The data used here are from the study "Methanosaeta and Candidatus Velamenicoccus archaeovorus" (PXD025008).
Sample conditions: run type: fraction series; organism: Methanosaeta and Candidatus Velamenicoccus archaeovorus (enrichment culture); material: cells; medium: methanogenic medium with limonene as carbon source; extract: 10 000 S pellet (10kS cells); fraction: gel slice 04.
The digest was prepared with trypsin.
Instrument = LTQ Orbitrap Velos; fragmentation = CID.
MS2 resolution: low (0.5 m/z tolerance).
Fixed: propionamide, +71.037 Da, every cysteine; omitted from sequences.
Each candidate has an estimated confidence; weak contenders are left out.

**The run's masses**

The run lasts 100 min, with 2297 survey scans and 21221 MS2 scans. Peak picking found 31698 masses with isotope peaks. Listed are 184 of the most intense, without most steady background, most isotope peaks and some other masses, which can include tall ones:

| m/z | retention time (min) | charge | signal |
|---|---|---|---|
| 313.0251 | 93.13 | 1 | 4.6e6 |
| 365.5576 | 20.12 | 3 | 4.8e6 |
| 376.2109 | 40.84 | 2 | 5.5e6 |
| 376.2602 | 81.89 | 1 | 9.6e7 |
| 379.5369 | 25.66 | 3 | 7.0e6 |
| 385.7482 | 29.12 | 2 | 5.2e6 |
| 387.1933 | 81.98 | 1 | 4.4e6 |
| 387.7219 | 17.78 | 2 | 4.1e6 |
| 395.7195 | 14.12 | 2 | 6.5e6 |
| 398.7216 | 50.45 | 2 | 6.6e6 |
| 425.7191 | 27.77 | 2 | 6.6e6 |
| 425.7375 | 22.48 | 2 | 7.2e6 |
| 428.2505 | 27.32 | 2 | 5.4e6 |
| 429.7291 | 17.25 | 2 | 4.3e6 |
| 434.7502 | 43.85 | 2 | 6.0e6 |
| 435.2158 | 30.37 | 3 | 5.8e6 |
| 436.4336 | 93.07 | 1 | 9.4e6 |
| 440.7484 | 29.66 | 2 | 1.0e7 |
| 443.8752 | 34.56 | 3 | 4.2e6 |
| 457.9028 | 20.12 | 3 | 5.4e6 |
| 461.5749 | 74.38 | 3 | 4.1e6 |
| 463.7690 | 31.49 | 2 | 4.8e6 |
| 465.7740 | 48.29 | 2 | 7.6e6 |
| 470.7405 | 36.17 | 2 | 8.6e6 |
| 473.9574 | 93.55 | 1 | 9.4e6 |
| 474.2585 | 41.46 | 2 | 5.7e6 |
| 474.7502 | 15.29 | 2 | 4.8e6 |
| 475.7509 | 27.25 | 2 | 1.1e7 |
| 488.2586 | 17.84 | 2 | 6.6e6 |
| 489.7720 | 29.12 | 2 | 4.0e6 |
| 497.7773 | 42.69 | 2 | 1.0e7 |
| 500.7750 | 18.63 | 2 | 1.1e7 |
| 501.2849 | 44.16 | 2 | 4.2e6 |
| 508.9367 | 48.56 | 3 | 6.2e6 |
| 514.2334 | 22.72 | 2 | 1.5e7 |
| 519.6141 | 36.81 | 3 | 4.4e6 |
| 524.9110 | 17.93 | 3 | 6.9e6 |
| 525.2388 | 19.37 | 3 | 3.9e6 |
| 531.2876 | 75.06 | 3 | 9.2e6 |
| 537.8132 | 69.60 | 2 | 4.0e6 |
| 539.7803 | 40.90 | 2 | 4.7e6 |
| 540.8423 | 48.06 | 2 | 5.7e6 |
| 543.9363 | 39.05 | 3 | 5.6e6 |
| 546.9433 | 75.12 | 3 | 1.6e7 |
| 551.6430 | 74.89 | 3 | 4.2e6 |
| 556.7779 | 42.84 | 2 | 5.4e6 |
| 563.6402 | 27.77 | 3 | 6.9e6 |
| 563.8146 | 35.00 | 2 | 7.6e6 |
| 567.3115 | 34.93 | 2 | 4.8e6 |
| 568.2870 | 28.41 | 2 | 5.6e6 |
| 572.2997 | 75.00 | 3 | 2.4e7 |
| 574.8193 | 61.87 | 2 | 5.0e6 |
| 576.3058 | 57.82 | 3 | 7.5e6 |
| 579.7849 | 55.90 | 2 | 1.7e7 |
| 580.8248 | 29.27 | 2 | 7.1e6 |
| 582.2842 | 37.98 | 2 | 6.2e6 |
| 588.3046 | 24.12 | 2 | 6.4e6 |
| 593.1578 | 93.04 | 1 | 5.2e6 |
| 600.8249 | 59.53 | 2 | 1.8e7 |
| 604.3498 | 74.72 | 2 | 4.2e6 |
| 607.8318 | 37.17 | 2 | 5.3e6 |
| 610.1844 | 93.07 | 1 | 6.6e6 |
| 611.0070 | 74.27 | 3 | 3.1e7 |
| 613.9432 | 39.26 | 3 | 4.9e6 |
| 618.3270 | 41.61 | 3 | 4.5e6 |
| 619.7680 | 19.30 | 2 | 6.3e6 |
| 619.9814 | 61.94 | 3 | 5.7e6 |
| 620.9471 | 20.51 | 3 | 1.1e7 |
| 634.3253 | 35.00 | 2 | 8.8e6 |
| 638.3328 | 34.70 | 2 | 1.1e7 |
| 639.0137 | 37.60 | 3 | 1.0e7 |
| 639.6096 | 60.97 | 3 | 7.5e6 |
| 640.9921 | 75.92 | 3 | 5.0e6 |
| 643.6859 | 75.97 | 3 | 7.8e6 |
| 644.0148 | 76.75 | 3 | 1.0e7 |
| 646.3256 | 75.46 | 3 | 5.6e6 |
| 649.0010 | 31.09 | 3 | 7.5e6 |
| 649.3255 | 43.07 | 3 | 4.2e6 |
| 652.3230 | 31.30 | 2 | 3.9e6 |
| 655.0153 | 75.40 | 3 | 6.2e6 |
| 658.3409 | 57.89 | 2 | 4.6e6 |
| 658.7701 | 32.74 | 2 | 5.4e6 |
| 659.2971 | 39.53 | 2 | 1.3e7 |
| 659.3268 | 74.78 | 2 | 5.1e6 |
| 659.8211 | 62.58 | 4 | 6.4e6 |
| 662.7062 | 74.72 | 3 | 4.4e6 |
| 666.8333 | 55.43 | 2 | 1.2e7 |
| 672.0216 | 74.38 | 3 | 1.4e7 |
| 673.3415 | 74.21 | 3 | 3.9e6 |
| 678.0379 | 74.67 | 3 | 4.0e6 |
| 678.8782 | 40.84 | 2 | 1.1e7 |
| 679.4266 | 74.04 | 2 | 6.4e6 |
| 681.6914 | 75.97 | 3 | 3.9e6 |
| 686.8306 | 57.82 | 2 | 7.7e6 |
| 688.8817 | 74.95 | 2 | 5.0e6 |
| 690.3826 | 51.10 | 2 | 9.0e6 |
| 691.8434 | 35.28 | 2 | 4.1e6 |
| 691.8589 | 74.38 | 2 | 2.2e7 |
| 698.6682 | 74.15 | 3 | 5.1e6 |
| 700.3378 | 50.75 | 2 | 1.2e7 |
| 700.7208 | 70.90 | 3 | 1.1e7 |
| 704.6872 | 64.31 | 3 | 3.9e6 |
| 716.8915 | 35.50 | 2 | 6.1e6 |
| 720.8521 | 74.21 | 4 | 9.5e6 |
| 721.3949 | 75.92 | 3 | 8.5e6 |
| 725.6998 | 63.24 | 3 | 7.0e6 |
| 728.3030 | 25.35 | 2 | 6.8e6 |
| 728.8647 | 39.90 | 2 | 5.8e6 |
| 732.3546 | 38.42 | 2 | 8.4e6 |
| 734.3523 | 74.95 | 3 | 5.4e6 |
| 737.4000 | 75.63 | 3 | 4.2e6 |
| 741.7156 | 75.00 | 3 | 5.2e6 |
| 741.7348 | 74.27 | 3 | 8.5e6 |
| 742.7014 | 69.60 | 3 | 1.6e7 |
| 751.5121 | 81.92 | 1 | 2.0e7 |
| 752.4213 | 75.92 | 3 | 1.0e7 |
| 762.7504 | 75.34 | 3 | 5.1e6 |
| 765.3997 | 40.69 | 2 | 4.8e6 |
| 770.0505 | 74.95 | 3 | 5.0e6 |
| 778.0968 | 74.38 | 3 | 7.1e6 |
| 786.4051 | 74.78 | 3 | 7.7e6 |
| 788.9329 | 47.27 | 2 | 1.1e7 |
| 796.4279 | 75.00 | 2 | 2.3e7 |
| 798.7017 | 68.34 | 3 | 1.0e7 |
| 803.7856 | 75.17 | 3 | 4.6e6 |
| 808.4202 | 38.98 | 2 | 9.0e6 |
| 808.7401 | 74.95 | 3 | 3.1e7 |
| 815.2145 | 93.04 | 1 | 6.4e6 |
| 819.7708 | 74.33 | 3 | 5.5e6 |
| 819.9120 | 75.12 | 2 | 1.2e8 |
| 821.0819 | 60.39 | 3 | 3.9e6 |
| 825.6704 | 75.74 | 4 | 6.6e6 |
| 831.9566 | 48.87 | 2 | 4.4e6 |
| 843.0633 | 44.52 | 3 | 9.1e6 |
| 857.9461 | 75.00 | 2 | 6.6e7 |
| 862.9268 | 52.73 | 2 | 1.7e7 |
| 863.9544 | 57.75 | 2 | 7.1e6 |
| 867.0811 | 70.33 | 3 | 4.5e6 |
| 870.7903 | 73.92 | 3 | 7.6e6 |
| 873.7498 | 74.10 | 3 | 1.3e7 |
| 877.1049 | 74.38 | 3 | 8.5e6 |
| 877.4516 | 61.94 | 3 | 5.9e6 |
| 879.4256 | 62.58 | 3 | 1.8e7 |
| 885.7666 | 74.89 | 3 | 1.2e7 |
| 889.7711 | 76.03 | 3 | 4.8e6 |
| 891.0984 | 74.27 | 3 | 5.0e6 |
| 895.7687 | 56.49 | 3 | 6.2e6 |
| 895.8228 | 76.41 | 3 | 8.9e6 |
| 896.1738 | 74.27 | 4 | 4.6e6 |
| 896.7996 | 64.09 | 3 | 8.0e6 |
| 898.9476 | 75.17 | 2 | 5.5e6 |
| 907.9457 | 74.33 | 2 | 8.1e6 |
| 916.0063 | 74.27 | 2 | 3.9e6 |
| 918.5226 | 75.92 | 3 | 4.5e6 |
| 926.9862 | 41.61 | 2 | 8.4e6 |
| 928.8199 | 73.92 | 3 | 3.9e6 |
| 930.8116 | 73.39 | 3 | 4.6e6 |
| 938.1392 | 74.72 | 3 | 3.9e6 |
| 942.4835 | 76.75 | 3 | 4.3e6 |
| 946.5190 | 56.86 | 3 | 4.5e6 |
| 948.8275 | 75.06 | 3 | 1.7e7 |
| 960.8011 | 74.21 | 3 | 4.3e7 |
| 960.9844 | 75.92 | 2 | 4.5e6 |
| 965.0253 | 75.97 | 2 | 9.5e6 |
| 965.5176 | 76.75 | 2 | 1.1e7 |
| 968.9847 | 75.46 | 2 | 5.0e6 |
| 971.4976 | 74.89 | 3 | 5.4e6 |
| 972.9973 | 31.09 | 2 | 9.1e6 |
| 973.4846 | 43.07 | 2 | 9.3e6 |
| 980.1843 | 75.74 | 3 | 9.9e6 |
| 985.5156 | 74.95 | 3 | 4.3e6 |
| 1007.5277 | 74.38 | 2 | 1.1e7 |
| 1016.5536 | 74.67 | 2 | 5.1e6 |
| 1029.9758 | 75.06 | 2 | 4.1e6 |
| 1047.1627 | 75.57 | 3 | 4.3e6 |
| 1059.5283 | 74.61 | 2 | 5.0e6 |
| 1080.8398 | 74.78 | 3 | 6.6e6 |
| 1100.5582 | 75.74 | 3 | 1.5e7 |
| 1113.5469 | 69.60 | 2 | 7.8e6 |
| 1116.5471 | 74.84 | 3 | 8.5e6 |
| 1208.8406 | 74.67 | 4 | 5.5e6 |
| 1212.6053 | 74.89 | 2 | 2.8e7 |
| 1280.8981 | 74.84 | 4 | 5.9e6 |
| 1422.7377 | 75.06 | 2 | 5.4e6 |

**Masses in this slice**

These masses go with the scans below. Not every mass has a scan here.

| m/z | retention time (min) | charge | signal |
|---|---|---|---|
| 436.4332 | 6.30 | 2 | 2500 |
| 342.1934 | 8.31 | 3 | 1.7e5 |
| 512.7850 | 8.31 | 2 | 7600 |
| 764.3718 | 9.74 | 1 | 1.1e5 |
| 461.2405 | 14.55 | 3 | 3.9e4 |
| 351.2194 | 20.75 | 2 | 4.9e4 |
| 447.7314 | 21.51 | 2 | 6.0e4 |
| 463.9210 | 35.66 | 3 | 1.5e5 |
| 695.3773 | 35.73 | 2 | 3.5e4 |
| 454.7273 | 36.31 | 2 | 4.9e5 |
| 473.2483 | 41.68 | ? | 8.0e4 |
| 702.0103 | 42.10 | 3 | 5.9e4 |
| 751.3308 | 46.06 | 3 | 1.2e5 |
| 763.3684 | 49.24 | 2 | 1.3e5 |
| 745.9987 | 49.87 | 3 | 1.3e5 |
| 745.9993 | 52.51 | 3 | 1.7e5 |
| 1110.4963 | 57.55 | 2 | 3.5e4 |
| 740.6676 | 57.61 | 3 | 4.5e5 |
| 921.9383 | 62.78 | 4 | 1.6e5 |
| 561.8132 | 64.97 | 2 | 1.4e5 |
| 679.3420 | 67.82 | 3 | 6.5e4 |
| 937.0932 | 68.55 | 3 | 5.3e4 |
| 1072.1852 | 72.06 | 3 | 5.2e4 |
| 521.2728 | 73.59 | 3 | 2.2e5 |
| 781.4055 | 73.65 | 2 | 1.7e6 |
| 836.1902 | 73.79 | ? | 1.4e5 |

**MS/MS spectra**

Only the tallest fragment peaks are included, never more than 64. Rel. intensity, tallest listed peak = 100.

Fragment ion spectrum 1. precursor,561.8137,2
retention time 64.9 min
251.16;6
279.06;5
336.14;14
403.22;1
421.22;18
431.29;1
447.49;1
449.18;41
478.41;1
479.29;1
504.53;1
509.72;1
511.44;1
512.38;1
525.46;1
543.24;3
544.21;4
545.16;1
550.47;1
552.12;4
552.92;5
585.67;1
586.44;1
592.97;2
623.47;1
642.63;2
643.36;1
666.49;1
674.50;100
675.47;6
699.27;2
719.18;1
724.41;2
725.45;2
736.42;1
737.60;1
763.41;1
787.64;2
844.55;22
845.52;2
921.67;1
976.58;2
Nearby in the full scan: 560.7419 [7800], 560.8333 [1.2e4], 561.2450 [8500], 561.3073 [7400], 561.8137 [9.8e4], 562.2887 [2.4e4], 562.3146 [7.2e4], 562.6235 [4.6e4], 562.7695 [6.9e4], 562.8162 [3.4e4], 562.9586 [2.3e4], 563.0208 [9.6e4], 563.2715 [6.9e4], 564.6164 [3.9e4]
Best hit: DYGIPVFAIK
Probability: 0.99
Next best: nothing close
Peak labels: a2 (251.16); b2 (279.06); b3 (336.14); a4 (421.22); b4 (449.18); precursor-H2O^2 (552.92); y6 (674.50); y6 iso1 (675.47); y8 (844.55); b9 (976.58)

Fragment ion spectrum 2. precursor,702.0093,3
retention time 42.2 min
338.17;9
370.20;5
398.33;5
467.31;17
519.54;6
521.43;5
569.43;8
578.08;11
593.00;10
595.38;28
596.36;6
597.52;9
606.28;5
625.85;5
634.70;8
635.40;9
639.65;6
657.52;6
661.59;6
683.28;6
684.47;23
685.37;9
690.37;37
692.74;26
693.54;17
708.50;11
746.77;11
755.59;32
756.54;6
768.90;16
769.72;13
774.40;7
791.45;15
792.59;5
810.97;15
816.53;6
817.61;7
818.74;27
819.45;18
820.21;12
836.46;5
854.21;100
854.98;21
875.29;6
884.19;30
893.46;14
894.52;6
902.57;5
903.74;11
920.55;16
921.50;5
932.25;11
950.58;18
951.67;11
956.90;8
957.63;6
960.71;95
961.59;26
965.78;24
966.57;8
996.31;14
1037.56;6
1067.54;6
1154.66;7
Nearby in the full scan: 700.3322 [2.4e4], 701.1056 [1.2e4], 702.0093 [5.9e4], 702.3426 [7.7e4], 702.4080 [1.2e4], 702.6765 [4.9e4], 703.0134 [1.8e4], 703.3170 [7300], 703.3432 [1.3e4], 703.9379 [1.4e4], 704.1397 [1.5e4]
Best hit: KGNTAYGVEFSGGQLQEYR
Probability: 0.99
Next best: nothing close
Peak labels: y2 (338.17); y3 (467.31); y9^2 (519.54); b11^2 (578.08); y10^2 (593.00); y4 (595.38); y4 iso1 (596.36); b12-H2O^2 (597.52); b12^2 (606.28); b13-H2O^2 (625.85); b6 (635.40); y11^2 (657.52); y5 (708.50); b15^2 (755.59); b8-NH3 (774.40); b8 (791.45); b8 iso1 (792.59); b16^2 or y6-NH3 (819.45); y6 (836.46); b17^2 (884.19); y7 (893.46); y7 iso1 (894.52); b9-H2O (902.57); b9 (920.55); b9 iso1 (921.50); y8 (950.58); y8 iso1 (951.67); b18^2 (965.78); y9 (1037.56); b10 (1067.54); b11 (1154.66)

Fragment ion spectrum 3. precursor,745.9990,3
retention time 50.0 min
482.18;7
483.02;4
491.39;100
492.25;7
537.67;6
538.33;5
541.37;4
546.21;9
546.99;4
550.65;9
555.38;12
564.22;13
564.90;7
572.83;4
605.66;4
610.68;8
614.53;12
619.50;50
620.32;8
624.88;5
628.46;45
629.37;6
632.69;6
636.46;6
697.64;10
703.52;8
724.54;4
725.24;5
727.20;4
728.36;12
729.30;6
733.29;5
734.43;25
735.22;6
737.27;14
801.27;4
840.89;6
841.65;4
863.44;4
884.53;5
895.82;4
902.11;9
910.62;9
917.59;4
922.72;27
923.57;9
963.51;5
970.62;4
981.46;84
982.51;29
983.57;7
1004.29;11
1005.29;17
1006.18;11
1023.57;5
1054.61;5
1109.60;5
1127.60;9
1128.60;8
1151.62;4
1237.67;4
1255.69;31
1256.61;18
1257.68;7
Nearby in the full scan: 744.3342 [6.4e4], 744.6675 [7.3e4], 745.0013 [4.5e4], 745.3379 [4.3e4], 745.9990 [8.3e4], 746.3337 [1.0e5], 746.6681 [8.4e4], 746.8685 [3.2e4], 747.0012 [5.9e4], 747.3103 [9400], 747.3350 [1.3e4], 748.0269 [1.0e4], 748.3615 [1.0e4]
Best hit: GATYYTHWFQPM[+15.9949]TGMTAEK
Probability: 0.95
Next best: nothing close
Peak labels: y9^2 (491.39); b5-H2O (538.33); y10^2 or b9-H2O^2 (555.38); b9^2 (564.22); b10-H2O^2 (619.50); b10^2 (628.46); y6 (636.46); y17^3 (703.52); y7 (737.27); y14^2 (840.89); y8 (884.53); y15^2 (922.72); y9 (981.46); y9 iso1 (982.51); y16^2 (1004.29); y17^2 (1054.61); b9 (1127.60); b10 (1255.69)

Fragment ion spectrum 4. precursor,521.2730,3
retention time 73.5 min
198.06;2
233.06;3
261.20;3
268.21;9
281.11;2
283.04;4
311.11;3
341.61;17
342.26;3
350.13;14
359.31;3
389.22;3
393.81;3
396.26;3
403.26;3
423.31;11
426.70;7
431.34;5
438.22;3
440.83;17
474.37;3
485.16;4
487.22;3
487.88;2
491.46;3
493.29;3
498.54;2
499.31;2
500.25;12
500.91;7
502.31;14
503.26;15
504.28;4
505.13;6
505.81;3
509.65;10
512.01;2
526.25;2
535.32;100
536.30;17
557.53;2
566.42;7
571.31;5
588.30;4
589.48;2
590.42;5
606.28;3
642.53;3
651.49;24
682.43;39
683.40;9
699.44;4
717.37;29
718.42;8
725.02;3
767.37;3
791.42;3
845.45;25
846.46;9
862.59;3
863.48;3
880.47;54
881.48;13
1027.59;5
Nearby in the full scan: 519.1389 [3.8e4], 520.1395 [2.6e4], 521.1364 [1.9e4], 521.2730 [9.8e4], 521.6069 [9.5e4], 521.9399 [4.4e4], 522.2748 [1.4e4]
Best hit: IFGLASQYFPSFGK
Probability: 0.99
Next best: nothing close
Peak labels: b2 (261.20); y5^2 (268.21); y6^2 (341.61); b7-H2O^2 (350.13); b7^2 (359.31); y7^2 (423.31); b4 (431.34); y4 (438.22); b8^2 (440.83); a5 (474.37); y8^2 (487.22); b5 (502.31); y5 (535.32); y5 iso1 (536.30); y10^2 (566.42); b6-H2O (571.31); y12^2 (651.49); y6 (682.43); y6 iso1 (683.40); b7 (717.37); b7 iso1 (718.42); y13^2 (725.02); y7 (845.45); y7 iso1 (846.46); b8 (880.47); b8 iso1 (881.48); b9 (1027.59)

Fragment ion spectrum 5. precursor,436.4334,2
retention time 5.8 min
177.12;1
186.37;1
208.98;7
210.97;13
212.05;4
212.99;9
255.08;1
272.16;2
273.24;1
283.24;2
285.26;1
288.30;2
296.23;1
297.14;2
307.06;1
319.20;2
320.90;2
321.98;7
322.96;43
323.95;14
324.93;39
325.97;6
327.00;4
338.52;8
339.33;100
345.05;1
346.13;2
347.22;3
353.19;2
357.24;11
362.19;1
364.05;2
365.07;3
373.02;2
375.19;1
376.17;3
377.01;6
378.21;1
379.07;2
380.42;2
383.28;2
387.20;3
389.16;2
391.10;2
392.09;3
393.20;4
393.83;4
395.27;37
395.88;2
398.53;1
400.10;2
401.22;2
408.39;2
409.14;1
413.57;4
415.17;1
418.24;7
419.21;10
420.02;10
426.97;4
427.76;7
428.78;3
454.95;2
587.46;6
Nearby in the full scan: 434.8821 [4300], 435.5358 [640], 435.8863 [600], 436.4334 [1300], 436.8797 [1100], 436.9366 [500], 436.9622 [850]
Best hit: none found

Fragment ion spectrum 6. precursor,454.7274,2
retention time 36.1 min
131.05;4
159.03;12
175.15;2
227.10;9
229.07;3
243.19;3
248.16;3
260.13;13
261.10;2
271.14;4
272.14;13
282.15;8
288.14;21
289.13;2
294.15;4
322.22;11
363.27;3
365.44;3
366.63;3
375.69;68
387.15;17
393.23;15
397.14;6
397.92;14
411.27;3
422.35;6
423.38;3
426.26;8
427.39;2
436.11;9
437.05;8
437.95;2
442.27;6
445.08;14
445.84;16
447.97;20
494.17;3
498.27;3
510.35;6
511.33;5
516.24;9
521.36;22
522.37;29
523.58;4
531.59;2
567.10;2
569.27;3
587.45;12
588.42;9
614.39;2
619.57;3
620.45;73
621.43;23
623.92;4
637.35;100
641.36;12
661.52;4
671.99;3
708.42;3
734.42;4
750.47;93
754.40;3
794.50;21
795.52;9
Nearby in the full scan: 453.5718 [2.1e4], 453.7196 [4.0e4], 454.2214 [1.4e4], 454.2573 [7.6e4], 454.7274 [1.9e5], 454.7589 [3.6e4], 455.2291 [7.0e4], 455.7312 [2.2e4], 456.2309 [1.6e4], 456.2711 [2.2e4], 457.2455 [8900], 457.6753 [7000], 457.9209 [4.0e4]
Best hit: SAIDEAFR
Probability: 0.99
Next best: nothing close
Peak labels: a2 (131.05); b2 (159.03); y1 (175.15); b3 (272.14); y2 (322.22); y6^2 (375.69); b4 (387.15); y3 (393.23); precursor-H2O^2 (445.84); b5-H2O (498.27); b5 (516.24); y4 (522.37); b6-H2O (569.27); b6 (587.45); y5 (637.35); b7 (734.42); y6 (750.47)

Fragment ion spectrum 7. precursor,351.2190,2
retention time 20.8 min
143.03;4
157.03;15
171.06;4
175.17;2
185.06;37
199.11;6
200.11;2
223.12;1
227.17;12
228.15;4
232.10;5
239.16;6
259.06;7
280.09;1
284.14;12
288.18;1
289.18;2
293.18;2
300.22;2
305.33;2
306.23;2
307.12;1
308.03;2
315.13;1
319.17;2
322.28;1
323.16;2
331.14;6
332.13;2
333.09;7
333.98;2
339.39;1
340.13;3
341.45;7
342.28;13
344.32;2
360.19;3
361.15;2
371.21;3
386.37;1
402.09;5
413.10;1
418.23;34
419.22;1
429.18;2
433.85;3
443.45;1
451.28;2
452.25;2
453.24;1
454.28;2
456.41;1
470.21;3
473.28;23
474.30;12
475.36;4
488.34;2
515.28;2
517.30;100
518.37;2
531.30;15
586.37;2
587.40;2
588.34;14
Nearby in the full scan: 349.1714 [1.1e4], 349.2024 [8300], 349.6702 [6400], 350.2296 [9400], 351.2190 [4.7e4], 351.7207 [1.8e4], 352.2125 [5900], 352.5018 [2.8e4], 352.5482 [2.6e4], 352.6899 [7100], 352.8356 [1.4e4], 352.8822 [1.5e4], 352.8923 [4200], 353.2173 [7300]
Best hit: IAVSVGR
Probability: 0.99
Next best: nothing close
Peak labels: y1-H2O or a2 (157.03); b2 (185.06); y2 (232.10); b3 (284.14); y3 (331.14); precursor-H2O^2 (342.28); b4 (371.21); y4 (418.23); y4 iso1 (419.22); b5 (470.21); y5 (517.30); y5 iso1 (518.37); y6 (588.34)

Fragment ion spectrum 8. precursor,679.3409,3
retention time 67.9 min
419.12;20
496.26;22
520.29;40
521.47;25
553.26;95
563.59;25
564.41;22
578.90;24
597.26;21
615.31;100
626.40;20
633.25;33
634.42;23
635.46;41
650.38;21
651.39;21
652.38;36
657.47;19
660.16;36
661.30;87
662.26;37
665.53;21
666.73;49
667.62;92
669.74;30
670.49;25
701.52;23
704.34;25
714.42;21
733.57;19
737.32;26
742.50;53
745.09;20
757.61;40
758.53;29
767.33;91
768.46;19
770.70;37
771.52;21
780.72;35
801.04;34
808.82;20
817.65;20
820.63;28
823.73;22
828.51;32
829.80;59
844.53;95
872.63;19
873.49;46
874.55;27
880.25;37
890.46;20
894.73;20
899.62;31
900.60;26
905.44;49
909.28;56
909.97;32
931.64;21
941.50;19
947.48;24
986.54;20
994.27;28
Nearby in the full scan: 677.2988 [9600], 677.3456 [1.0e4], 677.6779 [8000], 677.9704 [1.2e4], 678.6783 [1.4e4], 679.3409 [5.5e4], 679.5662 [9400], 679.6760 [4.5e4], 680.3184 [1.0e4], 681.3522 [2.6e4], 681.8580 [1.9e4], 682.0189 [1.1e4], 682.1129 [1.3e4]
Best hit: EKEDLAAAITNLDVGFCR
Probability: 0.99
Next best: nothing close
Peak labels: y3 (496.26); y4 (553.26); b11^2 (578.90); b5-H2O (597.26); b5 (615.31); b12^2 (635.46); y5 (652.38); b14-H2O^2 (733.57); b14^2 (742.50); y6 (767.33); y6 iso1 (768.46); b8 (828.51); b16^2 (844.53); y7 (880.25); b17^2 (931.64); b9 (941.50)

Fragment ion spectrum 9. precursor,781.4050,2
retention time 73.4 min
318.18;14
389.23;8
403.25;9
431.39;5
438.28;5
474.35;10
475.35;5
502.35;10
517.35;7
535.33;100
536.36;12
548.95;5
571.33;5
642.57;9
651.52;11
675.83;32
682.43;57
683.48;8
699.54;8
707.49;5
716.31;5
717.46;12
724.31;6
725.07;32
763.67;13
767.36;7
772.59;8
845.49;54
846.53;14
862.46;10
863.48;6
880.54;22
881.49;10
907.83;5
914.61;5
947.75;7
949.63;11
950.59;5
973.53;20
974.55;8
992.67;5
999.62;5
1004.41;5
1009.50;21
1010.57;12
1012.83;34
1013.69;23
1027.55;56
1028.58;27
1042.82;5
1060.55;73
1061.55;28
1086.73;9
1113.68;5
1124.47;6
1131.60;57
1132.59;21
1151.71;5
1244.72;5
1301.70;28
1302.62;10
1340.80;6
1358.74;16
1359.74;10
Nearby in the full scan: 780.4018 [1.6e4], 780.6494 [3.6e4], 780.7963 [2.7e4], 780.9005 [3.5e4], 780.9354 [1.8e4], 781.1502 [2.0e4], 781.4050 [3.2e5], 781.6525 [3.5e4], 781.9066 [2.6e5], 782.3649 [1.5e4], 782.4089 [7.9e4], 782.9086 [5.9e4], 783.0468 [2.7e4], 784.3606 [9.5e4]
The same neutral mass as scan 4, in a different charge state and at about the same time. Recurring here: that scan's b8, b9, y4, y5, y6, y7, y12^2 and y13^2.
Best hit: IFGLASQYFPSFGK
Probability: 0.99
Next best: nothing close
Peak labels: b3 (318.18); a4 (403.25); b4 (431.39); y4 (438.28); a5 (474.35); b5 (502.35); y5-H2O (517.35); y5 (535.33); y5 iso1 (536.36); b6-H2O (571.33); y12-H2O^2 (642.57); y12^2 (651.52); y6 (682.43); y6 iso1 (683.48); b7-H2O (699.54); b7 (717.46); y13^2 (725.07); precursor-H2O^2 (772.59); y7 (845.49); y7 iso1 (846.53); b8-H2O (862.46); b8 (880.54); b8 iso1 (881.49); y8 (973.53); y8 iso1 (974.55); a9 (999.62); b9-H2O (1009.50); b9 (1027.55); b9 iso1 (1028.58); y9 (1060.55); y9 iso1 (1061.55); y10-H2O (1113.68); y10 (1131.60); y10 iso1 (1132.59); y11 (1244.72); y12 (1301.70); y12 iso1 (1302.62); b12-H2O (1340.80); b12 (1358.74); b12 iso1 (1359.74)

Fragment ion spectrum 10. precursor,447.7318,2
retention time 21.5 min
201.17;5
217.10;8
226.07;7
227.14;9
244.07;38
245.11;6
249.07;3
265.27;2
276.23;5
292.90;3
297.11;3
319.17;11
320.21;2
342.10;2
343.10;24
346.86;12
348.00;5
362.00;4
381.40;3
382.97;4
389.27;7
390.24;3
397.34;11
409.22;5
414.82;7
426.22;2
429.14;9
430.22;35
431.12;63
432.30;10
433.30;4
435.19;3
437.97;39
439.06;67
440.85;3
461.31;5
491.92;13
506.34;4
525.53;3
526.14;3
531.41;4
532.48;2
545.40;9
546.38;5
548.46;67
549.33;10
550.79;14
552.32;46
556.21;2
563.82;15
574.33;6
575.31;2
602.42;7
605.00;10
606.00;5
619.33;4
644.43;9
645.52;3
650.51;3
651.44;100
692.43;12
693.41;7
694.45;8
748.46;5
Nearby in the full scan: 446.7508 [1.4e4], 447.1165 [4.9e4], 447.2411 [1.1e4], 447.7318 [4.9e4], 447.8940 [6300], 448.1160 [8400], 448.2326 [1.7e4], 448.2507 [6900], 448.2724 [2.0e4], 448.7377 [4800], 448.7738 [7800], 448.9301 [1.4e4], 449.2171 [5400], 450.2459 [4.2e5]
Best hit: DQVYIEK
Probability: 0.95
Next best: nothing close
Peak labels: b2-H2O (226.07); b2-NH3 (227.14); b2 (244.07); y2 (276.23); b3 (343.10); y3 (389.27); precursor-H2O^2 (439.06); b4 (506.34); y4 (552.32); b5 (619.33); y5 (651.44); b6 (748.46)

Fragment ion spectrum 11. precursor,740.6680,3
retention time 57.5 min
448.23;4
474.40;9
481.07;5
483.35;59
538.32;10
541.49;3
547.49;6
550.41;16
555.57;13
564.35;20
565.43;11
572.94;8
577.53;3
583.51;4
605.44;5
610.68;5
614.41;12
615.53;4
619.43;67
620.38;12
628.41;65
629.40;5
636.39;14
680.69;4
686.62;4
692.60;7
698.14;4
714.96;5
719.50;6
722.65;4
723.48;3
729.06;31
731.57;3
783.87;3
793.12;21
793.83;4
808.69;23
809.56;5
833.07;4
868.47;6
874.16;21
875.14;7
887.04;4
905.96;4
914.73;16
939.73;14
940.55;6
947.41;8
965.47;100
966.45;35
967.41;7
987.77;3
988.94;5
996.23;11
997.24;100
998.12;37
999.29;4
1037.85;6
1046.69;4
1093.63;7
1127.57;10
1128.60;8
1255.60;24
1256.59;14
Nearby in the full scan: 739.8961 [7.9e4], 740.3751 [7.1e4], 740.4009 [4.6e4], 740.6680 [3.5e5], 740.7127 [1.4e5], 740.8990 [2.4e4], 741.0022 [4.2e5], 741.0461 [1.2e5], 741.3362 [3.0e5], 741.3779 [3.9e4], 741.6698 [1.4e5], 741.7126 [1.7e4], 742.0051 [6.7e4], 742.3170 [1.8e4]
Compared with scan 3, the neutral mass is about 15.99 Da lighter. The peaks in common include scan 3's b9, b9^2, b10, b10^2 and y6. Moved by the same mass, divided by the ion's charge: that scan's y8 to 868.47, y9 to 965.47, y9^2 to 483.35, y14^2 to 833.07, y15^2 to 914.73.
Best hit: GATYYTHWFQPMTGMTAEK
Probability: 0.99
Next best: nothing close
Peak labels: y4 (448.23); y9-H2O^2 (474.40); y9^2 (483.35); b5-H2O or y10-H2O^2 (538.32); y10^2 (547.49); b9-H2O^2 or y14^3 (555.57); b9^2 (564.35); b10^2 (628.41); y6 (636.39); b13^2 (793.12); y14^2 (833.07); y8 (868.47); b15^2 (887.04); y15^2 (914.73); y9 (965.47); y9 iso1 (966.45); y16^2 (996.23); y17^2 (1046.69); y10 (1093.63); b9 (1127.57); b9 iso1 (1128.60); b10 (1255.60); b10 iso1 (1256.59)

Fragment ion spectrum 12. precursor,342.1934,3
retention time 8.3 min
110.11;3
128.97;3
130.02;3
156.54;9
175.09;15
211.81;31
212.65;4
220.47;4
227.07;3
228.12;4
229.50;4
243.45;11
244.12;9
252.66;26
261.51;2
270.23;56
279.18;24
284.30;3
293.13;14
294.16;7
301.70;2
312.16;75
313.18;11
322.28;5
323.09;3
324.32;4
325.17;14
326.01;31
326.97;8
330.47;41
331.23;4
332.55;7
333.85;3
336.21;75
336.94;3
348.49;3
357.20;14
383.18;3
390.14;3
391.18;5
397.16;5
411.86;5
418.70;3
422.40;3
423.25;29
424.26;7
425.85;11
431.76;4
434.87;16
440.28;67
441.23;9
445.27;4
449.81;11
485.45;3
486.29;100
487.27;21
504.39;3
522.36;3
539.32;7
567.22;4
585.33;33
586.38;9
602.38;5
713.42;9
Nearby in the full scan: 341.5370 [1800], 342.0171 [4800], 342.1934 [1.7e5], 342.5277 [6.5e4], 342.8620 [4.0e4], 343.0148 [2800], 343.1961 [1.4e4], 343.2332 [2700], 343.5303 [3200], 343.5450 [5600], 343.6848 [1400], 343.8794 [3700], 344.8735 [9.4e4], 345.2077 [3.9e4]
Best hit: SRLEVQHR
Probability: 0.99
Next best: nothing close
Peak labels: immonium H (110.11); y2^2 (156.54); y1 (175.09); b2-NH3 (227.07); b4^2 (243.45); b2 (244.12); y4^2 (270.23); b5^2 (293.13); y2 (312.16); precursor-H2O^3 (336.21); b3 or b6^2 (357.20); y6^2 (391.18); y3-NH3 (423.25); y3-NH3 iso1 (424.26); b7^2 (425.85); y3 (440.28); y3 iso1 (441.23); b4 (486.29); b4 iso1 (487.27); y4 (539.32); b5 (585.33); b5 iso1 (586.38); b6 (713.42)

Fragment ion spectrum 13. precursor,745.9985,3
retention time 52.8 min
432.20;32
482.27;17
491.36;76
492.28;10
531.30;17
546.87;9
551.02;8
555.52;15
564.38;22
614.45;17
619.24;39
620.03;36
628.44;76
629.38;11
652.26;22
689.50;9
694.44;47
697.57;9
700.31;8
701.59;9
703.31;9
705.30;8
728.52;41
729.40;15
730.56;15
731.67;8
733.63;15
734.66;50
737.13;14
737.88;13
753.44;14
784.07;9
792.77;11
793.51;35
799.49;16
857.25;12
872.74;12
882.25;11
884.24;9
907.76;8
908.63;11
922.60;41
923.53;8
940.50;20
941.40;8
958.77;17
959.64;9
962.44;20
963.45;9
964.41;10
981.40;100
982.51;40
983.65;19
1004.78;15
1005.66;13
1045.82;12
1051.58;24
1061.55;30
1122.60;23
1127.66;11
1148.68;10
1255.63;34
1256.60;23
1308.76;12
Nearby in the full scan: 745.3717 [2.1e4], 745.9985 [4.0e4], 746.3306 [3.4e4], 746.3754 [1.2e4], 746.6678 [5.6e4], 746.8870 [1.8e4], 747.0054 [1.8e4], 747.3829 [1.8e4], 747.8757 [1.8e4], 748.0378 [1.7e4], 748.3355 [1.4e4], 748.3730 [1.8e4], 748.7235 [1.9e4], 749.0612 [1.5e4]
Same precursor as scan 3, but 3 min later. A modification may sit on another residue here, which would move the fragments between the two sites. Shared peaks include that scan's b9, b9^2, b10, b10^2, y8, y9, y9^2 and y15^2.
Best hit: GATYYTHWFQPMTGM[+15.9949]TAEK
Probability: 0.85
Next best: something unlisted (prob. 0.15)
Peak labels: y9^2 (491.36); y10^2 or b9-H2O^2 (555.52); b9^2 (564.38); b10-H2O^2 (619.24); b10^2 (628.44); y6 (652.26); y7 (753.44); b13-H2O^2 (784.07); b13^2 (792.77); y8 (884.24); y15^2 (922.60); b8-H2O (962.44); b8-H2O iso1 (963.45); y9 (981.40); y9 iso1 (982.51); b9 (1127.66); b10 (1255.63)

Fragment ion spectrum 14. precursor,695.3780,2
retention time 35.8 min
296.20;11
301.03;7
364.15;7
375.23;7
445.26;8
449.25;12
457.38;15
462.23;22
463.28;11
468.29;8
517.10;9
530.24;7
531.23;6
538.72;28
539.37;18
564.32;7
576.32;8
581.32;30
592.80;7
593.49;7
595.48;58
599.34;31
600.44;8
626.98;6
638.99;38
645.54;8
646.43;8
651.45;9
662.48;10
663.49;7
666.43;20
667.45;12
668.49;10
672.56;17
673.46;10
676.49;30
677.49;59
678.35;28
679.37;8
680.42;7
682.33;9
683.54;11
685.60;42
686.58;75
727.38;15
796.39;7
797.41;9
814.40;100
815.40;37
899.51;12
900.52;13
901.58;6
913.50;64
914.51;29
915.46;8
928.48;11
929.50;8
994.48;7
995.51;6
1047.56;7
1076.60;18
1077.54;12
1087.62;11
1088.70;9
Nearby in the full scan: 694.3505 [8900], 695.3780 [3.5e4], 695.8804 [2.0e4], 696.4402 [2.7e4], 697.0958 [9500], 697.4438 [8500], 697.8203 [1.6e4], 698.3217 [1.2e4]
Best hit: LSLYVSQHSLSR
Probability: 0.99
Next best: nothing close
Peak labels: b3-H2O (296.20); y6^2 (364.15); y3 (375.23); y4-NH3 (445.26); a4 (449.25); y8^2 (457.38); y4 (462.23); y9^2 (538.72); b5 (576.32); y5-H2O (581.32); y10^2 (595.48); y5 (599.34); y5 iso1 (600.44); y11^2 (638.99); precursor-H2O^2 (686.58); y6 (727.38); y7-H2O (796.39); y7-NH3 (797.41); y7 (814.40); y7 iso1 (815.40); a8 (900.52); y8 (913.50); y8 iso1 (914.51); b8 (928.48); b8 iso1 (929.50); y9 (1076.60); y9 iso1 (1077.54)

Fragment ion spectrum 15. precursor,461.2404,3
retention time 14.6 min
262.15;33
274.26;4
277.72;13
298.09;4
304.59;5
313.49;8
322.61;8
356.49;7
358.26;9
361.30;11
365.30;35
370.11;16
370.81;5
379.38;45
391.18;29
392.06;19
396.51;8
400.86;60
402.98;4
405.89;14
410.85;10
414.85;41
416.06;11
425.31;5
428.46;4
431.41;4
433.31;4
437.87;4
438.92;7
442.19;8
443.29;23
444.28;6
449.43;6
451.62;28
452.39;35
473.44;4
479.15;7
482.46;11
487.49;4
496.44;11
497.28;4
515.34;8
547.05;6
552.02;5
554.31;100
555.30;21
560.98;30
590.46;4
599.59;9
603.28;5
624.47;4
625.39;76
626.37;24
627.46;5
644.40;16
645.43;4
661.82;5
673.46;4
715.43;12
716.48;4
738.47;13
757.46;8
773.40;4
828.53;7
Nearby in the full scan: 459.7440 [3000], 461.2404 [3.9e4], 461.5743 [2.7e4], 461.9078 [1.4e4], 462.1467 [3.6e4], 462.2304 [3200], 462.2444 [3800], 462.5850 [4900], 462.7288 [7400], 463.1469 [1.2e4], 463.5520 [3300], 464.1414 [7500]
Best hit: RKTEELAYESR
Probability: 0.99
Next best: nothing close
Peak labels: y2 (262.15); y4^2 (277.72); y5^2 (313.49); a3 (358.26); b6^2 (379.38); y3 (391.18); b7-H2O^2 (405.89); b7^2 (414.85); b8^2 (496.44); b4 (515.34); y4 (554.31); y4 iso1 (555.30); b9^2 (560.98); y5 (625.39); y5 iso1 (626.37); b5 (644.40); b5 iso1 (645.43); y6 (738.47); b6 (757.46); b7 (828.53)

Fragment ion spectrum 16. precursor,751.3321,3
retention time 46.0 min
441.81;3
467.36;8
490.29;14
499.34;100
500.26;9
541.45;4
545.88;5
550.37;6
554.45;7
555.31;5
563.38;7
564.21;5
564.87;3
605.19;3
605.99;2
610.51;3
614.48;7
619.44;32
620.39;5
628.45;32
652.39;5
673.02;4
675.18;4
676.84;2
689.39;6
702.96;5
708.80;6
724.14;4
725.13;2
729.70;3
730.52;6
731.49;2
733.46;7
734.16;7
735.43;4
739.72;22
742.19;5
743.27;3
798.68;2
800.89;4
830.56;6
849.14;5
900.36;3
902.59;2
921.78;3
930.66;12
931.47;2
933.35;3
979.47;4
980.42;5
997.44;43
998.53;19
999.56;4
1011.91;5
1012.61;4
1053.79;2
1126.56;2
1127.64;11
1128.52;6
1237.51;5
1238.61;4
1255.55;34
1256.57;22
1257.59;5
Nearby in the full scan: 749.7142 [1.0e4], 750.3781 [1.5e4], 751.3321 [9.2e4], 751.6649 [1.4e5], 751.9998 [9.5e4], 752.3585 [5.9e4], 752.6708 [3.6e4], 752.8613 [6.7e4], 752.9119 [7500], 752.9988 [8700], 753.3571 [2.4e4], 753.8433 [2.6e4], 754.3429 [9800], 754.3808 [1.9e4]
Relative to scan 3, this peptide measures about 16.00 Da heavier. Recurring here: that scan's b9, b10 and b10^2. Shifted by that mass, divided by the ion's charge: that scan's y6 to 652.39, y8 to 900.36, y9 to 997.44, y9^2 to 499.34, y14^2 to 849.14.
Best hit: GATYYTHWFQPM[+15.9949]TGM[+15.9949]TAEK
Probability: 0.99
Next best: nothing close
Peak labels: y9-H2O^2 (490.29); y9^2 (499.34); y10^2 (563.38); b10-H2O^2 (619.44); b10^2 (628.45); y6 (652.39); b13^2 (800.89); y14^2 (849.14); y8 (900.36); y15^2 (930.66); y9 (997.44); y9 iso1 (998.53); b9 (1127.64); b9 iso1 (1128.52); b10 (1255.55); b10 iso1 (1256.57)

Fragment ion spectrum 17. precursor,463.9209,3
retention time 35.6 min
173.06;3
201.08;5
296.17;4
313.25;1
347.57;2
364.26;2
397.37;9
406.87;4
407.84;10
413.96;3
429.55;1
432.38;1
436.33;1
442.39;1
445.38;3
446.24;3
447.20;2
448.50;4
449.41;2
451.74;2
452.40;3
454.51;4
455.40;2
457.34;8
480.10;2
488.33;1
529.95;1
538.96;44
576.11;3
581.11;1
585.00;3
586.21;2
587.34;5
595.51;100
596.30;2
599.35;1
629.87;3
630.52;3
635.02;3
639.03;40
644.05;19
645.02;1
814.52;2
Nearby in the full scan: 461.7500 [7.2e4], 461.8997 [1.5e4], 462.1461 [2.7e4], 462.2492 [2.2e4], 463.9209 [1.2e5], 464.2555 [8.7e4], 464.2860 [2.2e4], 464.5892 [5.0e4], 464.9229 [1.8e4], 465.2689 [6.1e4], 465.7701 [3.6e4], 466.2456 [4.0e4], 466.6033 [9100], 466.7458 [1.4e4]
Same neutral mass as scan 14, in a different charge state and at about the same time. The peaks in common include that scan's y8^2, y9^2, y10^2 and y11^2.
Best hit: LSLYVSQHSLSR
Probability: 0.99
Next best: nothing close
Peak labels: a2 (173.06); b2 (201.08); b3-H2O (296.17); y10^3 (397.37); y7^2 (407.84); y8^2 (457.34); y9^2 (538.96); y10^2 (595.51); y11^2 (639.03)

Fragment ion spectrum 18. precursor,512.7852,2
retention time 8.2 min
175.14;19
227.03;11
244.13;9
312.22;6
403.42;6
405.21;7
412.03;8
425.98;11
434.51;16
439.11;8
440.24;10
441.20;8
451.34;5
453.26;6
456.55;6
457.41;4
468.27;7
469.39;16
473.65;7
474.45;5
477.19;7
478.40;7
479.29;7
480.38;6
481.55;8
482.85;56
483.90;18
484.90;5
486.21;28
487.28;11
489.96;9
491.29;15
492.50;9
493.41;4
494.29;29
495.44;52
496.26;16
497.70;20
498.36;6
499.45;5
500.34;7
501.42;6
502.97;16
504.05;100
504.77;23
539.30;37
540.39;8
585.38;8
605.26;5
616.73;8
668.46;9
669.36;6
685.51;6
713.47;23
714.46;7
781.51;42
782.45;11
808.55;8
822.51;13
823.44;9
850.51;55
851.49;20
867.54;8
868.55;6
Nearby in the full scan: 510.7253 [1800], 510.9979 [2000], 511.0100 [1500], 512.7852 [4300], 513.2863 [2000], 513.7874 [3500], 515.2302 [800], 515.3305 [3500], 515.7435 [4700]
Same neutral mass as scan 12, in a different charge state and at about the same time. The peaks in common include that scan's b4, b5, b6, b7^2, y1, y2, y3 and y4.
Best hit: SRLEVQHR
Probability: 0.99
Next best: nothing close
Peak labels: y1 (175.14); b2 (244.13); y2 (312.22); b7^2 (425.98); y3 (440.24); b4-H2O (468.27); y7^2 or b4-NH3 (469.39); b4 (486.21); b4 iso1 (487.28); precursor-H2O^2 (504.05); y4 (539.30); y4 iso1 (540.39); b5 (585.38); y5 (668.46); b6 (713.47); b6 iso1 (714.46); y6 (781.51); y6 iso1 (782.45); a7 (822.51); b7 (850.51); b7 iso1 (851.49)

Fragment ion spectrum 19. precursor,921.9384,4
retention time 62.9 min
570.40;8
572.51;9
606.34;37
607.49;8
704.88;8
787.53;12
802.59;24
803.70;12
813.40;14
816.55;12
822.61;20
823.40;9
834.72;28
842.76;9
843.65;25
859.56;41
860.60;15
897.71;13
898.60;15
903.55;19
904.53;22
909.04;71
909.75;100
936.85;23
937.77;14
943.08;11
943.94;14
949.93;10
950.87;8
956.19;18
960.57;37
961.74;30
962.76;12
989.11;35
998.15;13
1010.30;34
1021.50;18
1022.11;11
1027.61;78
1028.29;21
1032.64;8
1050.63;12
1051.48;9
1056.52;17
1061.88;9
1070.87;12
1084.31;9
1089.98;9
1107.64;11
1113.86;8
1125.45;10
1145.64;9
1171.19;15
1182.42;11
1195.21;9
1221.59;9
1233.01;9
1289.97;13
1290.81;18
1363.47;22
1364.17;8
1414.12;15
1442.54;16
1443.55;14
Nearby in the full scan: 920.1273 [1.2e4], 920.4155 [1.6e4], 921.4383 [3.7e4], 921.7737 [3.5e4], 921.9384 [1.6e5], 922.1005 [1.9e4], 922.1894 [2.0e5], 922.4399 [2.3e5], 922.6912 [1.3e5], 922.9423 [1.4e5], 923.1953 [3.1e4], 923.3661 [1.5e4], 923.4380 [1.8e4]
Best hit: FALFTSHHTTPSGTTVWFTENTNFTGPVSTNER
Probability: 0.99
Next best: nothing close
Peak labels: b10^2 (572.51); y5 (606.34); y5 iso1 (607.49); y7 (802.59); y7 iso1 (803.70); b16^2 (843.65); y8 (859.56); y8 iso1 (860.60); b17^2 (936.85); y9 (960.57); b18^2 (1010.30); b28^3 (1027.61); y10 (1107.64); b21^2 (1182.42); y11 (1221.59); b22^2 (1233.01); b23^2 (1289.97); b24^2 (1363.47); b25^2 (1414.12); b26^2 (1442.54)

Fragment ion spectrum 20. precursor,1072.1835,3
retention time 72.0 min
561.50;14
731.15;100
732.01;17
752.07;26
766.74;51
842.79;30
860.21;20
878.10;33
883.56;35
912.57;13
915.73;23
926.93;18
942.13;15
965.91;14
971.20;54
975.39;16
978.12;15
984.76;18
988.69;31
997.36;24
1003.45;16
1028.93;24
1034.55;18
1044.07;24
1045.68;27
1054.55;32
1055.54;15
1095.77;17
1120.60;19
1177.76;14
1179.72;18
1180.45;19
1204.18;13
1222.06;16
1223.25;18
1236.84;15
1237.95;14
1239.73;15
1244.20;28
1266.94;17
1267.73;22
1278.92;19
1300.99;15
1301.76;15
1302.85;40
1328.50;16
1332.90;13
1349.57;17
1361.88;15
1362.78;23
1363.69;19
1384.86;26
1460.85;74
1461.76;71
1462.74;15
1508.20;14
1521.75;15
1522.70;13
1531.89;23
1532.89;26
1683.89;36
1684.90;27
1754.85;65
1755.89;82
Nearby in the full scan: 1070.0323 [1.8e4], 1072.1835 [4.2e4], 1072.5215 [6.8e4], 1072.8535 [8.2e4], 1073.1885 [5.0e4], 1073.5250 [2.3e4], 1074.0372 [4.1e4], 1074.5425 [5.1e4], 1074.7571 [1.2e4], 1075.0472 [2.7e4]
Best hit: AVAGMGQEGALTYLTGYAPSDQMEVLSGAAQK
Probability: 0.60
Next best: something unlisted (prob. 0.40)
Peak labels: y6 (561.50); y14^2 (731.15); b16-H2O^2 (752.07); y15^2 (766.74); b17^2 (842.79); b18^2 (878.10); y18^2 or b19^2 (926.93); y25^2 (1300.99); b14 (1362.78); y14 (1460.85); y14 iso1 (1461.76); y15 (1531.89); y15 iso1 (1532.89); b17 (1683.89); b17 iso1 (1684.90); b18 (1754.85); b18 iso1 (1755.89)

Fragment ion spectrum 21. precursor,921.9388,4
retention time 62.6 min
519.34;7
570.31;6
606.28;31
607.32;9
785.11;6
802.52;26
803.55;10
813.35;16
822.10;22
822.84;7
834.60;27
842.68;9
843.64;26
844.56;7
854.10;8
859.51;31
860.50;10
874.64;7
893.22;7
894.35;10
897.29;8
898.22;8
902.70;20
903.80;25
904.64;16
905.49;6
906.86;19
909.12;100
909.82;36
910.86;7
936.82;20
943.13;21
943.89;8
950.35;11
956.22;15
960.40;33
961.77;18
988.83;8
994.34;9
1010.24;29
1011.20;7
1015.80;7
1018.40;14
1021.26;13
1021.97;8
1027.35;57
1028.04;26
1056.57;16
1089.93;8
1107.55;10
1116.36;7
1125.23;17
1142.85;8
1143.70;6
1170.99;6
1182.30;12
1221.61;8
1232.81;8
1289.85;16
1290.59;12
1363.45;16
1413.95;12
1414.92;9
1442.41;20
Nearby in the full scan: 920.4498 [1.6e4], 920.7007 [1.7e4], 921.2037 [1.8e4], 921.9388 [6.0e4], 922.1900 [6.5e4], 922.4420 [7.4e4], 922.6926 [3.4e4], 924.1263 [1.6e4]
Same precursor as scan 19 and at about the same time. Recurring here: scan 19's b26^2, b28^3, y5, y7, y8, y9, y10 and y11.
Best hit: FALFTSHHTTPSGTTVWFTENTNFTGPVSTNER
Probability: 0.99
Next best: nothing close
Peak labels: y4 (519.34); y5 (606.28); y5 iso1 (607.32); y7 (802.52); y7 iso1 (803.55); b16^2 (843.64); y8 (859.51); y8 iso1 (860.50); b24^3 (909.12); b17^2 (936.82); b25^3 (943.13); y9 (960.40); b27^3 (994.34); b18^2 (1010.24); b28^3 (1027.35); y10 (1107.55); b20^2 (1125.23); b21^2 (1182.30); y11 (1221.61); b22^2 (1232.81); b23^2 (1289.85); b24^2 (1363.45); b25^2 (1413.95); b26^2 (1442.41)

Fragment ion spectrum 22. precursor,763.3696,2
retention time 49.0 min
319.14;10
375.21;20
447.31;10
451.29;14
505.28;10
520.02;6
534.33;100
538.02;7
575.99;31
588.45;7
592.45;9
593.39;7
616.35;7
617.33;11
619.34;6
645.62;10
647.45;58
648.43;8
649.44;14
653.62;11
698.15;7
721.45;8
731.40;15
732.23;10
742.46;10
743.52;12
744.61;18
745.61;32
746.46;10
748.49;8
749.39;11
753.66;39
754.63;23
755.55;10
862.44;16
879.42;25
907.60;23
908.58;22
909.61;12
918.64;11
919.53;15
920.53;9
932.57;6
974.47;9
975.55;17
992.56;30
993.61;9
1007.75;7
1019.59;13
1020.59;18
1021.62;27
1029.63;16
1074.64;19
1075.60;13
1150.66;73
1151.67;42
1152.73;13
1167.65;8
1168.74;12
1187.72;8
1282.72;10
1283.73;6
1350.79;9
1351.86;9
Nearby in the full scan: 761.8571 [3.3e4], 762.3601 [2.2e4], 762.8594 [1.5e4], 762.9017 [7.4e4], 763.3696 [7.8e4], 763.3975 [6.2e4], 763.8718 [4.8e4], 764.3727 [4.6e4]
Best hit: IDEM[+15.9949]NFLLSQSGR
Probability: 0.99
Next best: nothing close
Peak labels: y3 (319.14); y4 (447.31); b4 (505.28); y5 (534.33); y10-H2O^2 (575.99); b5 (619.34); y6 (647.45); y6 iso1 (648.43); y11^2 (649.44); y7-H2O (742.46); y7-NH3 (743.52); b6-H2O (748.49); b6-NH3 (749.39); b7-NH3 (862.44); b7 (879.42); y8 (907.60); b8-H2O (974.47); b8-NH3 (975.55); b8 (992.56); b8 iso1 (993.61); y9 (1021.62); y10-H2O (1150.66); y10-H2O iso1 (1151.67); y10 (1168.74)

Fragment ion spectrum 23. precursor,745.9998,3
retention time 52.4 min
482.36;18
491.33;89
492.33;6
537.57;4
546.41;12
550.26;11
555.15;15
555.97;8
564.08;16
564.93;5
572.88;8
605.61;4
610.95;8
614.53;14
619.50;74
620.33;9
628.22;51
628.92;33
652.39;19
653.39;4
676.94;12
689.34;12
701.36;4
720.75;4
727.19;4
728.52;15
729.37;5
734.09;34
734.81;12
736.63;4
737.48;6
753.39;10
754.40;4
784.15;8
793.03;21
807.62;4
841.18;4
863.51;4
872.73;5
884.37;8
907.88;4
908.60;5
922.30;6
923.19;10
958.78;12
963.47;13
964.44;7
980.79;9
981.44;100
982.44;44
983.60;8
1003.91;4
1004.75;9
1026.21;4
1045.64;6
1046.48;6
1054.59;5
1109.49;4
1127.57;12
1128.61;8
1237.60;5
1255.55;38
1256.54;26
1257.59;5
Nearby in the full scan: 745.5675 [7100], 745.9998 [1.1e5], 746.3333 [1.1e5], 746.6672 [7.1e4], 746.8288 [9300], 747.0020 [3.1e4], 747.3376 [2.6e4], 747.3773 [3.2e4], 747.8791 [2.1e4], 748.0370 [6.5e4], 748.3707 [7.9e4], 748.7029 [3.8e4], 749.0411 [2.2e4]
The same precursor as scan 3, but 2 min later. A modification may sit on another residue here, which would move the fragments between the two sites. Recurring here: scan 3's b9^2, b10, b10^2, y8, y9, y9^2, y16^2 and y17^2.
Best hit: GATYYTHWFQPMTGM[+15.9949]TAEK
Probability: 0.98
Next best: nothing close
Peak labels: y9-H2O^2 (482.36); y9^2 (491.33); y10-H2O^2 (546.41); b9^2 (564.08); b10-H2O^2 (619.50); b10^2 (628.22); y11^2 (628.92); y6 (652.39); y6 iso1 (653.39); b11^2 (676.94); y7 (753.39); y7 iso1 (754.40); b13^2 (793.03); y8 (884.37); b17^2 (980.79); y9 (981.44); y9 iso1 (982.44); y16^2 (1003.91); y17^2 (1054.59); b9 (1127.57); b9 iso1 (1128.61); b10-H2O (1237.60); b10 (1255.55)

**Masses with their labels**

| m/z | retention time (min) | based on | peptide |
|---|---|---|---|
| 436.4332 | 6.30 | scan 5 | unlabelled |
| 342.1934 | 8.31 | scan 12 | SRLEVQHR |
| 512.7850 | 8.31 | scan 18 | SRLEVQHR |
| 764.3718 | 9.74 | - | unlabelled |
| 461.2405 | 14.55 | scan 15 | RKTEELAYESR |
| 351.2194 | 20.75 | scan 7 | IAVSVGR |
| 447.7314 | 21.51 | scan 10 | DQVYIEK |
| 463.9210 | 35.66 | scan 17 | LSLYVSQHSLSR |
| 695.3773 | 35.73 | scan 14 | LSLYVSQHSLSR |
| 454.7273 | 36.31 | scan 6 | SAIDEAFR |
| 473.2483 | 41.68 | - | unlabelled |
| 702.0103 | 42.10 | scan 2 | KGNTAYGVEFSGGQLQEYR |
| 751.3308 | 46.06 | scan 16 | GATYYTHWFQPM[+15.9949]TGM[+15.9949]TAEK |
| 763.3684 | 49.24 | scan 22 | IDEM[+15.9949]NFLLSQSGR |
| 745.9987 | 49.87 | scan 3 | GATYYTHWFQPM[+15.9949]TGMTAEK |
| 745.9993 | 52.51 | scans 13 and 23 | GATYYTHWFQPMTGM[+15.9949]TAEK |
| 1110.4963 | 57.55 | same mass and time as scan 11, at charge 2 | GATYYTHWFQPMTGMTAEK |
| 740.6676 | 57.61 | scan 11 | GATYYTHWFQPMTGMTAEK |
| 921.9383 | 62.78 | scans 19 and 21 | FALFTSHHTTPSGTTVWFTENTNFTGPVSTNER |
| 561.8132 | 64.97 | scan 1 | DYGIPVFAIK |
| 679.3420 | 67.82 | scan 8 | EKEDLAAAITNLDVGFCR |
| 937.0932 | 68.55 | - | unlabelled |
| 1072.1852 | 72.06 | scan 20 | AVAGMGQEGALTYLTGYAPSDQMEVLSGAAQK (uncertain) |
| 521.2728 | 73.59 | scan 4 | IFGLASQYFPSFGK |
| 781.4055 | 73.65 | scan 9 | IFGLASQYFPSFGK |
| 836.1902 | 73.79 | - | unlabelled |